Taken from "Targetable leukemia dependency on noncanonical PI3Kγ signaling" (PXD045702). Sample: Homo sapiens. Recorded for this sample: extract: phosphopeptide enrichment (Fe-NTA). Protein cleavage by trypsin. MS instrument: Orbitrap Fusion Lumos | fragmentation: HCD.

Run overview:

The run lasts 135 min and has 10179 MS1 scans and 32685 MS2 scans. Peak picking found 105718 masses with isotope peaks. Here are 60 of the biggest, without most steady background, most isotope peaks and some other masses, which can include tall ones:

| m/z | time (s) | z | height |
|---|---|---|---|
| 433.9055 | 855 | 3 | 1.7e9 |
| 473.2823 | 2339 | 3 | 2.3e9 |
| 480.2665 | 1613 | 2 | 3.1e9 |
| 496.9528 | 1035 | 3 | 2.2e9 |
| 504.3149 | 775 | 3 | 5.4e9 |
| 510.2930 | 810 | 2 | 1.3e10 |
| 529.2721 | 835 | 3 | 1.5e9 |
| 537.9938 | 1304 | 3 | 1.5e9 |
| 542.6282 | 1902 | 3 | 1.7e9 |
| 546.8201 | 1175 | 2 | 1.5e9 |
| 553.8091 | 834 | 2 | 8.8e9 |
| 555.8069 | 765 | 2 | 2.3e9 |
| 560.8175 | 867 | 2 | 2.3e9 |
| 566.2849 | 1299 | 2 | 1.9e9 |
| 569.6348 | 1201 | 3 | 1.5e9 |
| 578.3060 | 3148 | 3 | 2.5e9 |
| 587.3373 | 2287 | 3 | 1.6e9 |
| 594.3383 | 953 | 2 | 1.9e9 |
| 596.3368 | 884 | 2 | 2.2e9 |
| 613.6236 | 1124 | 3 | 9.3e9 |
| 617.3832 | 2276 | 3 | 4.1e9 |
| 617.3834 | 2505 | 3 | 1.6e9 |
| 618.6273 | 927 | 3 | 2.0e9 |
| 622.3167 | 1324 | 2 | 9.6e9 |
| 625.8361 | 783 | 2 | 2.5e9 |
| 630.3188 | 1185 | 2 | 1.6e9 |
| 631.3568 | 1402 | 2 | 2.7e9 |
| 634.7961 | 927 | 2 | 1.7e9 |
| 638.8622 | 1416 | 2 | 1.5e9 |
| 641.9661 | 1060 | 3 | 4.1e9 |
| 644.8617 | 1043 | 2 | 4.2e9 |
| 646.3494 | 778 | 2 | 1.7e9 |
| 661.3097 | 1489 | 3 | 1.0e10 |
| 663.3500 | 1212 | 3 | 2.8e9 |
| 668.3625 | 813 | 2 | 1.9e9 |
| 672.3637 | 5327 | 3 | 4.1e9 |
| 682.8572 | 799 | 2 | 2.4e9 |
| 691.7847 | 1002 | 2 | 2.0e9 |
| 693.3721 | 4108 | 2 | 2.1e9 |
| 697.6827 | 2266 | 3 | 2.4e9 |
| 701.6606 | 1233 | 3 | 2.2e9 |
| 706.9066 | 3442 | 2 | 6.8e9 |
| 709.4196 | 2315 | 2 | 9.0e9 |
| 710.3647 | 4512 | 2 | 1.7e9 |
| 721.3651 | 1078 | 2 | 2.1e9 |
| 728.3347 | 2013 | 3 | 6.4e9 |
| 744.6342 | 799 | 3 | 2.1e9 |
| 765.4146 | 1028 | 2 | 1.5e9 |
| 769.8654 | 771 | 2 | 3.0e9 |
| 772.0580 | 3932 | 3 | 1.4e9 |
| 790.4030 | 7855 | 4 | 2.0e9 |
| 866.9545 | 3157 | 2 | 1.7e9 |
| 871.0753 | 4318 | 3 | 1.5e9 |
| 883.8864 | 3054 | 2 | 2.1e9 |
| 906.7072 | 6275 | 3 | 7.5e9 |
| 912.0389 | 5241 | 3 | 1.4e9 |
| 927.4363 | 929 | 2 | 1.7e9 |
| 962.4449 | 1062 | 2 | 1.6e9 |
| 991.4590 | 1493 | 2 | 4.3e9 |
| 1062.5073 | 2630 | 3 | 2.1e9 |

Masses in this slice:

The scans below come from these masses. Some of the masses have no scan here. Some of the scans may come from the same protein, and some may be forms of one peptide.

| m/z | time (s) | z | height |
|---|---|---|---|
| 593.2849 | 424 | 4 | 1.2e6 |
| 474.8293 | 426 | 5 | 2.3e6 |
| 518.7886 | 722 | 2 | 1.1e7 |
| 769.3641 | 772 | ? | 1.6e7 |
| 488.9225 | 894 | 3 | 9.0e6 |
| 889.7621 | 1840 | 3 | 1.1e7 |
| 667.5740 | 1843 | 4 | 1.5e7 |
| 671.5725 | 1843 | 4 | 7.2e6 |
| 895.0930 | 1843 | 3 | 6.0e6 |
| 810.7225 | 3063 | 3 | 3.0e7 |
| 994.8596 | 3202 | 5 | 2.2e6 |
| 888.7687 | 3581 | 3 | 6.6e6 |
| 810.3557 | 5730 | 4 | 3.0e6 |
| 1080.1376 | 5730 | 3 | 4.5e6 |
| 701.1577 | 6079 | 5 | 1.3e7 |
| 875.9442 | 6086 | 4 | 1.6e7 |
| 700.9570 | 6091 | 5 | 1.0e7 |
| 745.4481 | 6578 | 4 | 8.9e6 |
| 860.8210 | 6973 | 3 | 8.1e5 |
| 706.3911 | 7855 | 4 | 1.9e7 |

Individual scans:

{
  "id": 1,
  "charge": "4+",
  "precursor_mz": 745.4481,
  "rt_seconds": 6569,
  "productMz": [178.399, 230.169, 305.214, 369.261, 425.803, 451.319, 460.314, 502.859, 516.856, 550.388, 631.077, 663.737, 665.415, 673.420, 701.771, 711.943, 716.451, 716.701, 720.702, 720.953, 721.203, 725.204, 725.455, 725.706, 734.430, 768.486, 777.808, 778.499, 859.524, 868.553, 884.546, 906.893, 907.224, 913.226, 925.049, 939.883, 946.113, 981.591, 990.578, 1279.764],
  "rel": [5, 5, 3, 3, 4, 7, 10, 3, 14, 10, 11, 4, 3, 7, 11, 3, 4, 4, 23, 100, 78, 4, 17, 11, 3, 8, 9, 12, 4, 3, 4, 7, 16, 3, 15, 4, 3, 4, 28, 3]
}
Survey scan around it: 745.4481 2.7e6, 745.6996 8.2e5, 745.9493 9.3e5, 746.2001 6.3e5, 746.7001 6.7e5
Peptide: (+304.21)-K(+304.21)LS(+79.97)LPTDLK(+304.21)PDLDVK(+304.21) - 0.99
Protein: Syntaxin-binding protein 5 (STXBP5, Q5T5C0)
Assigned peaks:
  451.32 y1 +K(+304.21)
  550.39 y2 +V
  665.42 y3 +D
  778.50 y4 +L
  990.58 y6 +PD
  711.94 y7++ +K(+304.21)
  768.49 y8++ +L
  925.05 y11++ +PTD
  981.59 y12++ +L
  369.26 b1++ +(+304.21)-K(+304.21)
  425.80 b2++ +L
  663.74 b9+++
  734.43 b11+++ +PD
  460.31 b3-H3PO4++
  516.86 b4-H3PO4++
  673.42 b7-H3PO4++
  946.11 b9-H3PO4++
  720.95 p-H3PO4++++
  859.52 int(PTDLK(+304.21))
  305.21 tag ion
  721.20 p-H3PO4++++ M+1

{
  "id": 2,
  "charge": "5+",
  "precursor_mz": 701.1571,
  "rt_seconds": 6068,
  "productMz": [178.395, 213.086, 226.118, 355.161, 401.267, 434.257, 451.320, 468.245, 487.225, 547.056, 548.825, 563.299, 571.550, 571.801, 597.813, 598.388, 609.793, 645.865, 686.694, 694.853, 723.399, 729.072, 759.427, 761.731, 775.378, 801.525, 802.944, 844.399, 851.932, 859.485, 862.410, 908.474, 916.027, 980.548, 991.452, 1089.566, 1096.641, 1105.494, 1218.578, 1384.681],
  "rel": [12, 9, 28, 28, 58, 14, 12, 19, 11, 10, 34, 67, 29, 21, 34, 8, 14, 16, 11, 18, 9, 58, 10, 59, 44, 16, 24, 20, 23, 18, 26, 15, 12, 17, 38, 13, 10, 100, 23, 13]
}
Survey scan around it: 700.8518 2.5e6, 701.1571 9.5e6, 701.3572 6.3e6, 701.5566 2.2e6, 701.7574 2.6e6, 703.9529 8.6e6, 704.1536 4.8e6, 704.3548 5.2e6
Peptide: (+304.21)-EEPDSENIPQELLSNLGHPES(+79.97)PPRK(+304.21) via the M+1 peak - 0.98
Protein: S-phase kinase-associated protein 2 (SKP2, Q13309)
Assigned peaks:
  451.32 y1 +K(+304.21)
  801.53 y4 +PPR
  401.27 y4++
  597.81 y7++ +PES(+79.97)
  694.85 y9++ +GH
  851.93 y12++ +SNL
  908.47 y13++ +L
  686.69 y15+++ +EL
  761.73 y17+++ +PQ
  434.26 b1 +(+304.21)-E
  563.30 b2 +E
  775.38 b4 +PD
  862.41 b5 +S
  991.45 b6 +E
  1105.49 b7 +N
  1218.58 b8 +I
  1096.64 y7-H3PO4
  548.83 y7-H3PO4++
  645.87 y9-H3PO4++
  759.43 y11-H3PO4++
  802.94 y12-H3PO4++
  859.49 y13-H3PO4++
  916.03 y14-H3PO4++
  980.55 y15-H3PO4++
  844.40 b5-H2O
  213.09 int(PD)
  226.12 int(PQ)
  355.16 int(PQE)
  468.25 int(IPQE)

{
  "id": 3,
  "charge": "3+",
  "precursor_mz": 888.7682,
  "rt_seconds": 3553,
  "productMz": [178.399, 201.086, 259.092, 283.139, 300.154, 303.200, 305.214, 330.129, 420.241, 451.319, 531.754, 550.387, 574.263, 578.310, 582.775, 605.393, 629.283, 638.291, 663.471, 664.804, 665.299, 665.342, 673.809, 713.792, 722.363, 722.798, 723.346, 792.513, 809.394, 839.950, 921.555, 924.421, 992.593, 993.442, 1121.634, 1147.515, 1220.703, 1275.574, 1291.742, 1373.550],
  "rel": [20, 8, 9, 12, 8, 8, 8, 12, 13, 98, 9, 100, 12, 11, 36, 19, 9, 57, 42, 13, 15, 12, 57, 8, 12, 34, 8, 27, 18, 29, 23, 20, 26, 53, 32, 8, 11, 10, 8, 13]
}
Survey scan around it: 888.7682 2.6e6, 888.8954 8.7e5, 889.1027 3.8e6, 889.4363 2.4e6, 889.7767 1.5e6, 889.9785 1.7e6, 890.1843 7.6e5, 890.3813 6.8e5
Peptide: (+304.21)-N(+0.98)GT(+79.97)SGSDSPGQAVEAEEIVK(+304.21) - 0.90
Protein: CTD small phosphatase-like protein 2 (CTDSPL2, Q05D32)
Assigned peaks:
  451.32 y1 +K(+304.21)
  550.39 y2 +V
  663.47 y3 +I
  792.51 y4 +E
  921.56 y5 +E
  992.59 y6 +A
  1121.63 y7 +E
  1220.70 y8 +V
  1291.74 y9 +A
  420.24 b1 +(+304.21)-N(+0.98)
  1373.55 b11
  993.44 b8-H3PO4
  1147.52 b10-H3PO4
  1275.57 b11-H3PO4
  201.09 int(EA)
  259.09 int(EE)
  283.14 int(PGQ)
  300.15 int(AVE)
  330.13 int(EAE)
  305.21 tag ion

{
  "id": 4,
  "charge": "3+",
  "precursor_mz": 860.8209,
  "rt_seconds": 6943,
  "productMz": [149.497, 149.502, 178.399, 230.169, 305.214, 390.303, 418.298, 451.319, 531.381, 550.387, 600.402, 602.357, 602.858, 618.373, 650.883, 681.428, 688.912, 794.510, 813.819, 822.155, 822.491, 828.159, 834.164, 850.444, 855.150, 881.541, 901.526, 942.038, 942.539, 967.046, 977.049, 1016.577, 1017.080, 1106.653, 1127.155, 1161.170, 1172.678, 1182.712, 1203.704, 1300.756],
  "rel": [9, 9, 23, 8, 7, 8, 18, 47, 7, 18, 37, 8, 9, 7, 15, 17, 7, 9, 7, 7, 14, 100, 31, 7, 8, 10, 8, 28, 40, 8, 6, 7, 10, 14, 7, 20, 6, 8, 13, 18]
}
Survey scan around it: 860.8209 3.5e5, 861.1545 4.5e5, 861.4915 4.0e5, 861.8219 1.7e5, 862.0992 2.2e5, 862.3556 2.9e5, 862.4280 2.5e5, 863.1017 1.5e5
Peptide: (+304.21)-LLS(+79.97)PLRDTPPPQSLMVK(+304.21) - 0.99
Protein: AF4/FMR2 family member 1 (AFF1, P51825)
Assigned peaks:
  451.32 y1 +K(+304.21)
  550.39 y2 +V
  681.43 y3 +M
  794.51 y4 +L
  881.54 y5 +S
  1106.65 y7 +PQ
  1203.70 y8 +P
  602.36 y8++
  1300.76 y9 +P
  650.88 y9++
  942.04 y14++
  418.30 b1 +(+304.21)-L
  531.38 b2 +L
  600.40 b3-H3PO4
  1182.71 b8-H3PO4
  688.91 b10-H3PO4++
  901.53 b14-H3PO4++
  967.05 b15-H3PO4++
  1016.58 b16-H3PO4++
  390.30 a1
  828.16 p-H3PO4+++
  855.15 p-NH3+++
  305.21 tag ion
  602.86 y8++ M+1
  942.54 y14++ M+1
  1017.08 b16-H3PO4++ M+1

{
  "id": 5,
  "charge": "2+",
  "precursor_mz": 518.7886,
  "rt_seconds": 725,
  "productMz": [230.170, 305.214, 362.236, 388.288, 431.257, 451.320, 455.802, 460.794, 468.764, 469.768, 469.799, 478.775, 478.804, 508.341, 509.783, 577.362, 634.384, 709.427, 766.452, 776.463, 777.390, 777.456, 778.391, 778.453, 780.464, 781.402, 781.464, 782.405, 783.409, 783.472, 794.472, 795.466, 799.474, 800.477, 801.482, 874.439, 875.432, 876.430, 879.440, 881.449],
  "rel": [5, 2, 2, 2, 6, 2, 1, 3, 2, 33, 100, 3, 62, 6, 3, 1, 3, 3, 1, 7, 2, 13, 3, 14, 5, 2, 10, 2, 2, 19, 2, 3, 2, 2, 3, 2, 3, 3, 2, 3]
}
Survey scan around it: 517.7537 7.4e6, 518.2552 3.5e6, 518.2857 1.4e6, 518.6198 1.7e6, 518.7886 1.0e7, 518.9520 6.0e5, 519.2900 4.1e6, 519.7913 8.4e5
Peptide: (+42.01)-SGREGGK(+304.21) - 0.30
Protein: Translation machinery-associated protein 7 (TMA7, Q9Y2S6), if the peptide is right
Assigned peaks:
  451.32 y1 +K(+304.21)
  508.34 y2 +G
  509.78 p-H2O++
  305.21 tag ion

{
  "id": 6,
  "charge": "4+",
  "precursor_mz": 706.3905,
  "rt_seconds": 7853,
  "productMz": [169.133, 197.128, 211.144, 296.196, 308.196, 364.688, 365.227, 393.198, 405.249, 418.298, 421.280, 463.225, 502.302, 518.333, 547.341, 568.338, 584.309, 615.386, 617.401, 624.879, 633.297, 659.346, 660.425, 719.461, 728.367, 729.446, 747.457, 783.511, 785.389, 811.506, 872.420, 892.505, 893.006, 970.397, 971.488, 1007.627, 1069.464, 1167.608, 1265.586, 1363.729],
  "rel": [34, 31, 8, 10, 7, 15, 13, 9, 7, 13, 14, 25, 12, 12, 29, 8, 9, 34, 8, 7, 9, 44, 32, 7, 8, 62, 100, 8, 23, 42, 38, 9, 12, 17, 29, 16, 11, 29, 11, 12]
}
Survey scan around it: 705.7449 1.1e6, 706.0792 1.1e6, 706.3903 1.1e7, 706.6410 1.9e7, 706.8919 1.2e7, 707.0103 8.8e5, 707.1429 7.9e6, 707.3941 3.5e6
Peptide: (+304.21)-LELSPPPPLLPVPVVSGS(+79.97)PVGSSGR - 0.99
Protein: Isoform 2 of Solute carrier family 35 member B1 (SLC35B1, P78383-2)
Assigned peaks:
  463.23 y5
  659.35 y7 +PV
  970.40 y10 +SGS(+79.97)
  1069.46 y11 +V
  1265.59 y13 +PV
  633.30 y13++
  418.30 b1 +(+304.21)-L
  547.34 b2 +E
  660.43 b3 +L
  747.46 b4 +S
  728.37 y8-H3PO4
  364.69 y8-H3PO4++
  785.39 y9-H3PO4
  393.20 y9-H3PO4++
  872.42 y10-H3PO4
  971.49 y11-H3PO4
  1167.61 y13-H3PO4
  584.31 y13-H3PO4++
  1363.73 y15-H3PO4
  892.51 y19-H3PO4++
  729.45 b4-H2O
  719.46 a4
  169.13 int(PV-CO)
  197.13 int(PV)
  211.14 int(PL)
  296.20 int(VPV)
  308.20 int(PPL)
  405.25 int(PPPL)
  421.28 int(PPLL)
  502.30 int(PPPPL)
  518.33 int(PPPLL)
  615.39 int(PPPPLL)
  617.40 int(PPLLPV)
  893.01 y19-H3PO4++ M+1

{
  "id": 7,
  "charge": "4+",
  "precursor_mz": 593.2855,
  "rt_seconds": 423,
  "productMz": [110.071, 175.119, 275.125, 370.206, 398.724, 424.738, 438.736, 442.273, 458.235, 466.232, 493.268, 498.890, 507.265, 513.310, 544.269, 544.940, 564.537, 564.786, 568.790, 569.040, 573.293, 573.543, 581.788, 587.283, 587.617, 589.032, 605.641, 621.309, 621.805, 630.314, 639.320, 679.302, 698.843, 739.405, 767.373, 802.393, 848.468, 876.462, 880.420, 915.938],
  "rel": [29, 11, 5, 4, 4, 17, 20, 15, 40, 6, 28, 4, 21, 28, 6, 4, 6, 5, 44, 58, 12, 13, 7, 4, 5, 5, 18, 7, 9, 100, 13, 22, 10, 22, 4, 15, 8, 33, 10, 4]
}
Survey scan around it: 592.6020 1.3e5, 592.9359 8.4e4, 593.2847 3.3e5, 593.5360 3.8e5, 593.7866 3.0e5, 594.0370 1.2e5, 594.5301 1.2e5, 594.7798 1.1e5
Peptide: (+304.21)-HAPEHHPGHGDRLS(+79.97)PGER - 0.99
Protein: Ubiquitin carboxyl-terminal hydrolase 42 (USP42, Q9H9J4)
Assigned peaks:
  175.12 y1 +R
  458.24 y4 +PGE
  679.30 y12++
  498.89 y13+++ +H
  442.27 b1 +(+304.21)-H
  513.31 b2 +A
  739.41 b4 +PE
  370.21 b4++
  876.46 b5 +H
  438.74 b5++
  507.27 b6++ +H
  544.94 b12+++
  398.72 y7-H3PO4++
  581.79 y11-H3PO4++
  630.31 y12-H3PO4++
  698.84 y13-H3PO4++
  767.37 y14-H3PO4++
  880.42 y16-H3PO4++
  915.94 y17-H3PO4++
  848.47 a5
  568.79 p-H3PO4++++
  589.03 p-NH3++++
  275.13 int(HH)
  110.07 H immonium
  569.04 p-H3PO4++++ M+1

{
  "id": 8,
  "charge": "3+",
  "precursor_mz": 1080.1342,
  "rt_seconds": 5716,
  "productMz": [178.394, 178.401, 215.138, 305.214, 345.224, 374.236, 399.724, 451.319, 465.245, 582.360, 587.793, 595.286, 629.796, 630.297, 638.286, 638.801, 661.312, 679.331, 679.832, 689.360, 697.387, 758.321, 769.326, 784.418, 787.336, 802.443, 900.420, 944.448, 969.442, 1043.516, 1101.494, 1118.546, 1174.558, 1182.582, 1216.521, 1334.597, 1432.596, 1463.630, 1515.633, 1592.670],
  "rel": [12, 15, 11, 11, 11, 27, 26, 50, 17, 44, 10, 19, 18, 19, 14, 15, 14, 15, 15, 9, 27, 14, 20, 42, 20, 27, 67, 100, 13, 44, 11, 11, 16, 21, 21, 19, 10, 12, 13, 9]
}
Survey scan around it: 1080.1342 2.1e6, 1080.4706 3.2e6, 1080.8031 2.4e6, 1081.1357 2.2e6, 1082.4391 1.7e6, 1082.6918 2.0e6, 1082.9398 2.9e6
Peptide: (+304.21)-S(+79.97)PSMISNDSETLEEC(+57.02)MVC(+57.02)SDMK(+304.21) - 0.99
Protein: E3 ubiquitin-protein ligase MIB1 (MIB1, Q86YT6)
Assigned peaks:
  451.32 y1 +K(+304.21)
  582.36 y2 +M
  697.39 y3 +D
  784.42 y4 +S
  944.45 y5 +C(+57.02)
  1043.52 y6 +V
  1174.56 y7 +M
  1334.60 y8 +C(+57.02)
  1463.63 y9 +E
  1592.67 y10 +E
  787.34 b4
  900.42 b5 +I
  1101.49 b7 +SN
  1216.52 b8 +D
  1432.60 b10 +SE
  638.29 b3-H2O
  689.36 b4-H3PO4
  769.33 b4-H2O
  802.44 b5-H3PO4
  969.44 b6-H2O
  1118.55 b8-H3PO4
  1515.63 b11-H2O
  215.14 int(TL)
  305.21 tag ion

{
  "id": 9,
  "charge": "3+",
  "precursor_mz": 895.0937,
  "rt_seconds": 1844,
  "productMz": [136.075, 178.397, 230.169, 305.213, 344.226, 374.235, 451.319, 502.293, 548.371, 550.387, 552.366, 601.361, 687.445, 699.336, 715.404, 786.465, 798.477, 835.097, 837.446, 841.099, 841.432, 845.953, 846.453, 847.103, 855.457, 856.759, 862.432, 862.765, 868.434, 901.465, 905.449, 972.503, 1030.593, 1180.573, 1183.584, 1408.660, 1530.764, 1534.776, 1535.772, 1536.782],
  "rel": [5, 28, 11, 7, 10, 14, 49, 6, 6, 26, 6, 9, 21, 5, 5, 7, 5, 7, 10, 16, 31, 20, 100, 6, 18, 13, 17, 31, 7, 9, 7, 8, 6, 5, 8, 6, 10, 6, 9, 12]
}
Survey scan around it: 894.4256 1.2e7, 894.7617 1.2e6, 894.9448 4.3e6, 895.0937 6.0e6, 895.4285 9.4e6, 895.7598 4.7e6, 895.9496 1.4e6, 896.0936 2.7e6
Peptide: (+304.21)-S(+79.97)QVNGEAGSYEM(+15.99)TNQHVK(+304.21) - 0.99
Protein: CTD small phosphatase-like protein 2 (CTDSPL2, Q05D32)
Assigned peaks:
  451.32 y1 +K(+304.21)
  550.39 y2 +V
  687.45 y3 +H
  344.23 y3++
  1030.59 y6 +TNQ
  699.34 b3 +(+304.21)-S(+79.97)QV
  798.48 y4-NH3
  502.29 b2-H3PO4
  601.36 b3-H3PO4
  715.40 b4-H3PO4
  901.47 b6-H3PO4
  972.50 b7-H3PO4
  1408.66 b11-H3PO4
  862.43 p-H3PO4+++
  136.08 Y immonium
  305.21 tag ion
  862.77 p-H3PO4+++ M+1

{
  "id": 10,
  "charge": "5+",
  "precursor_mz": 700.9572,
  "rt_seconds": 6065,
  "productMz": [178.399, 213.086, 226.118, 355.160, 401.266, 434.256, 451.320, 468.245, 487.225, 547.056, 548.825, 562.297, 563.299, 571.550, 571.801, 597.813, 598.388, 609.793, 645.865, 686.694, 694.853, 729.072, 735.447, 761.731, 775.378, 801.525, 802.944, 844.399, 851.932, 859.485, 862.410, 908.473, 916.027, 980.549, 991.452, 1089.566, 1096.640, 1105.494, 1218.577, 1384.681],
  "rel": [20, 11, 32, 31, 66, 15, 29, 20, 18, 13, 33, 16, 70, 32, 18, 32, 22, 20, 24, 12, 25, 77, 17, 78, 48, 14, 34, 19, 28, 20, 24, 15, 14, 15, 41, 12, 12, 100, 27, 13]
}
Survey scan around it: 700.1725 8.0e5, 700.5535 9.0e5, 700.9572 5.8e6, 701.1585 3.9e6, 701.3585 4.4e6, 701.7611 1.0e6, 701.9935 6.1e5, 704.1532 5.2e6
Peptide: (+304.21)-EEPDSENIPQELLSNLGHPES(+79.97)PPRK(+304.21) - 0.99
Protein: S-phase kinase-associated protein 2 (SKP2, Q13309)
Assigned peaks:
  451.32 y1 +K(+304.21)
  801.53 y4 +PPR
  401.27 y4++
  597.81 y7++ +PES(+79.97)
  694.85 y9++ +GH
  851.93 y12++ +SNL
  908.47 y13++ +L
  686.69 y15+++ +EL
  761.73 y17+++ +PQ
  434.26 b1 +(+304.21)-E
  563.30 b2 +E
  775.38 b4 +PD
  862.41 b5 +S
  991.45 b6 +E
  1105.49 b7 +N
  1218.58 b8 +I
  1096.64 y7-H3PO4
  548.83 y7-H3PO4++
  645.87 y9-H3PO4++
  802.94 y12-H3PO4++
  859.49 y13-H3PO4++
  916.03 y14-H3PO4++
  980.55 y15-H3PO4++
  844.40 b5-H2O
  213.09 int(PD)
  226.12 int(PQ)
  355.16 int(PQE)
  468.25 int(IPQE)

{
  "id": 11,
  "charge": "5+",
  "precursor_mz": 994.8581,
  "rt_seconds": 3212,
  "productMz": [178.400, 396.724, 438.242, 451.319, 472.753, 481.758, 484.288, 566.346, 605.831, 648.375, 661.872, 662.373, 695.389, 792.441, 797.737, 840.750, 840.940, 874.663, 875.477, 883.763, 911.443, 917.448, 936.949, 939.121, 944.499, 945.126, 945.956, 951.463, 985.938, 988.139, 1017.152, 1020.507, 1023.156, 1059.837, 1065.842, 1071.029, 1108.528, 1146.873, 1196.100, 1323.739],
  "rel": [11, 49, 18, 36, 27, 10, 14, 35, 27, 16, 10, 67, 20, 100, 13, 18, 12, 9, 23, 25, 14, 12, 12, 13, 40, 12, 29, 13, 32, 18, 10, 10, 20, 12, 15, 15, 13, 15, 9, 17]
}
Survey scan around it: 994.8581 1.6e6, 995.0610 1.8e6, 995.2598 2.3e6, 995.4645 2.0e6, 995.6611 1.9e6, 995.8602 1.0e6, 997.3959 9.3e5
Peptide: (+304.21)-K(+304.21)DDENIPMETEETHLEETTESQQNGEEGTST(+79.97)PEDK(+304.21) - 0.95
Protein: SWI/SNF-related matrix-associated actin-dependent regulator of chromatin subfamily E member 1 (SMARCE1, Q969G3)
Assigned peaks:
  451.32 y1 +K(+304.21)
  566.35 y2 +D
  695.39 y3 +E
  792.44 y4 +P
  396.72 y4++
  484.29 b3++ +(+304.21)-K(+304.21)DD
  605.83 b5++ +EN
  1323.74 b6 +I
  662.37 b6++
  840.94 b9++ +PME
  1020.51 b12++ +TEE
  1071.03 b13++ +T
  1196.10 b15++ +HL
  797.74 b15+++
  840.75 b16+++ +E
  883.76 b17+++ +E
  917.45 b18+++ +T
  1023.16 b21+++ +TES
  1065.84 b22+++ +Q
  1108.53 b23+++ +Q
  875.48 y5-H3PO4
  438.24 y5-H3PO4++
  481.76 y6-H3PO4++

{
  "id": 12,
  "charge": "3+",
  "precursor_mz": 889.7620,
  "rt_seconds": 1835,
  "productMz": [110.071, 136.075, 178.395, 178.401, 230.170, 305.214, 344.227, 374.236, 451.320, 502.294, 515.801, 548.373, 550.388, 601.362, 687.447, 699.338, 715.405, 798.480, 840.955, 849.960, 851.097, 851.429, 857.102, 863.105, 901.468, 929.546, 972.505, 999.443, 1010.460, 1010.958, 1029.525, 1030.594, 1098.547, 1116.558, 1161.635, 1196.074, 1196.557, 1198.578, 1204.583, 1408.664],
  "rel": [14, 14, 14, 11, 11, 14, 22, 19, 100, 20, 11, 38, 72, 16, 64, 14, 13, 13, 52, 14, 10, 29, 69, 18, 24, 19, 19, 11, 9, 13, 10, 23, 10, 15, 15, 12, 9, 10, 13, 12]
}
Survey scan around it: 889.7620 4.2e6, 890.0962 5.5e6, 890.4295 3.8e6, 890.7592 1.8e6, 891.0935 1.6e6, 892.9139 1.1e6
Relative to scan 9, the neutral mass is about 16.00 Da lighter. Recurring here: scan 9's b3, y1, y2, y3, y3++ and y6.
Peptide: (+304.21)-S(+79.97)QVNGEAGSYEMTNQHVK(+304.21) - 0.99
Protein: CTD small phosphatase-like protein 2 (CTDSPL2, Q05D32)
Assigned peaks:
  451.32 y1 +K(+304.21)
  550.39 y2 +V
  687.45 y3 +H
  344.23 y3++
  929.55 y5 +NQ
  1030.59 y6 +T
  515.80 y6++
  1161.64 y7 +M
  699.34 b3 +(+304.21)-S(+79.97)QV
  999.44 b6 +NGE
  798.48 y4-NH3
  502.29 b2-H3PO4
  601.36 b3-H3PO4
  715.41 b4-H3PO4
  901.47 b6-H3PO4
  972.51 b7-H3PO4
  1029.53 b8-H3PO4
  1116.56 b9-H3PO4
  1408.66 b11-H3PO4
  1010.46 b16-H3PO4++
  857.10 p-H3PO4+++
  110.07 H immonium
  136.08 Y immonium
  305.21 tag ion
  1010.96 b16-H3PO4++ M+1

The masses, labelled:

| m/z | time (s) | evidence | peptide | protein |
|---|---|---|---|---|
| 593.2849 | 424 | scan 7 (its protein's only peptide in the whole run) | (+304.21)-HAPEHHPGHGDRLS(+79.97)PGER | USP42 (rests on one peptide) |
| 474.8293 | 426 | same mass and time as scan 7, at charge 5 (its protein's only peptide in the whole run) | (+304.21)-HAPEHHPGHGDRLS(+79.97)PGER | USP42 (rests on one peptide) |
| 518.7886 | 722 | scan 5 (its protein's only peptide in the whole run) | (+42.01)-SGREGGK(+304.21) (only a guess) | TMA7, if the peptide is right (rests on one peptide) |
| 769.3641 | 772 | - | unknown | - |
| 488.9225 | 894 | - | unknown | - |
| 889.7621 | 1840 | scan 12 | (+304.21)-S(+79.97)QVNGEAGSYEMTNQHVK(+304.21) | CTDSPL2 |
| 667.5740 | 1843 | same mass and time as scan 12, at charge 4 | (+304.21)-S(+79.97)QVNGEAGSYEMTNQHVK(+304.21) | CTDSPL2 |
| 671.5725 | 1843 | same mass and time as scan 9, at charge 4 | (+304.21)-S(+79.97)QVNGEAGSYEM(+15.99)TNQHVK(+304.21) | CTDSPL2 |
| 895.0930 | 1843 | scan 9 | (+304.21)-S(+79.97)QVNGEAGSYEM(+15.99)TNQHVK(+304.21) | CTDSPL2 |
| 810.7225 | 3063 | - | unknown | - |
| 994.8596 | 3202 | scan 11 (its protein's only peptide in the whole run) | (+304.21)-K(+304.21)DDENIPMETEETHLEETTESQQNGEEGTST(+79.97)PEDK(+304.21) | SMARCE1 (rests on one peptide) |
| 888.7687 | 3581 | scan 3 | (+304.21)-N(+0.98)GT(+79.97)SGSDSPGQAVEAEEIVK(+304.21) | CTDSPL2 |
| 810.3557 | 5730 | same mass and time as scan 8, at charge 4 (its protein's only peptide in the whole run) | (+304.21)-S(+79.97)PSMISNDSETLEEC(+57.02)MVC(+57.02)SDMK(+304.21) | MIB1 (rests on one peptide) |
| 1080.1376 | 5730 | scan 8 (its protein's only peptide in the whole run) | (+304.21)-S(+79.97)PSMISNDSETLEEC(+57.02)MVC(+57.02)SDMK(+304.21) | MIB1 (rests on one peptide) |
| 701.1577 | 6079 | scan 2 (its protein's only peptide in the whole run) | (+304.21)-EEPDSENIPQELLSNLGHPES(+79.97)PPRK(+304.21) via the M+1 peak | SKP2 (rests on one peptide) |
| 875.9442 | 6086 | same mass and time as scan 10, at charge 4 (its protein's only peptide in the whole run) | (+304.21)-EEPDSENIPQELLSNLGHPES(+79.97)PPRK(+304.21) | SKP2 (rests on one peptide) |
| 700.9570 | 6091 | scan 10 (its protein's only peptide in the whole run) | (+304.21)-EEPDSENIPQELLSNLGHPES(+79.97)PPRK(+304.21) | SKP2 (rests on one peptide) |
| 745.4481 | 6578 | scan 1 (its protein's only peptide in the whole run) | (+304.21)-K(+304.21)LS(+79.97)LPTDLK(+304.21)PDLDVK(+304.21) | STXBP5 (rests on one peptide) |
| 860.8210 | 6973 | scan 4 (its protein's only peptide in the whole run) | (+304.21)-LLS(+79.97)PLRDTPPPQSLMVK(+304.21) | AFF1 (rests on one peptide) |
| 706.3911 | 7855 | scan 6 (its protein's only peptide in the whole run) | (+304.21)-LELSPPPPLLPVPVVSGS(+79.97)PVGSSGR | SLC35B1 (rests on one peptide) |

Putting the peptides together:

- Scans 3, 9 and 12: 2 peptides of CTD small phosphatase-like protein 2 (CTDSPL2, Q05D32). These scans cover residues 104-121 and 158-177 of its 466 residues.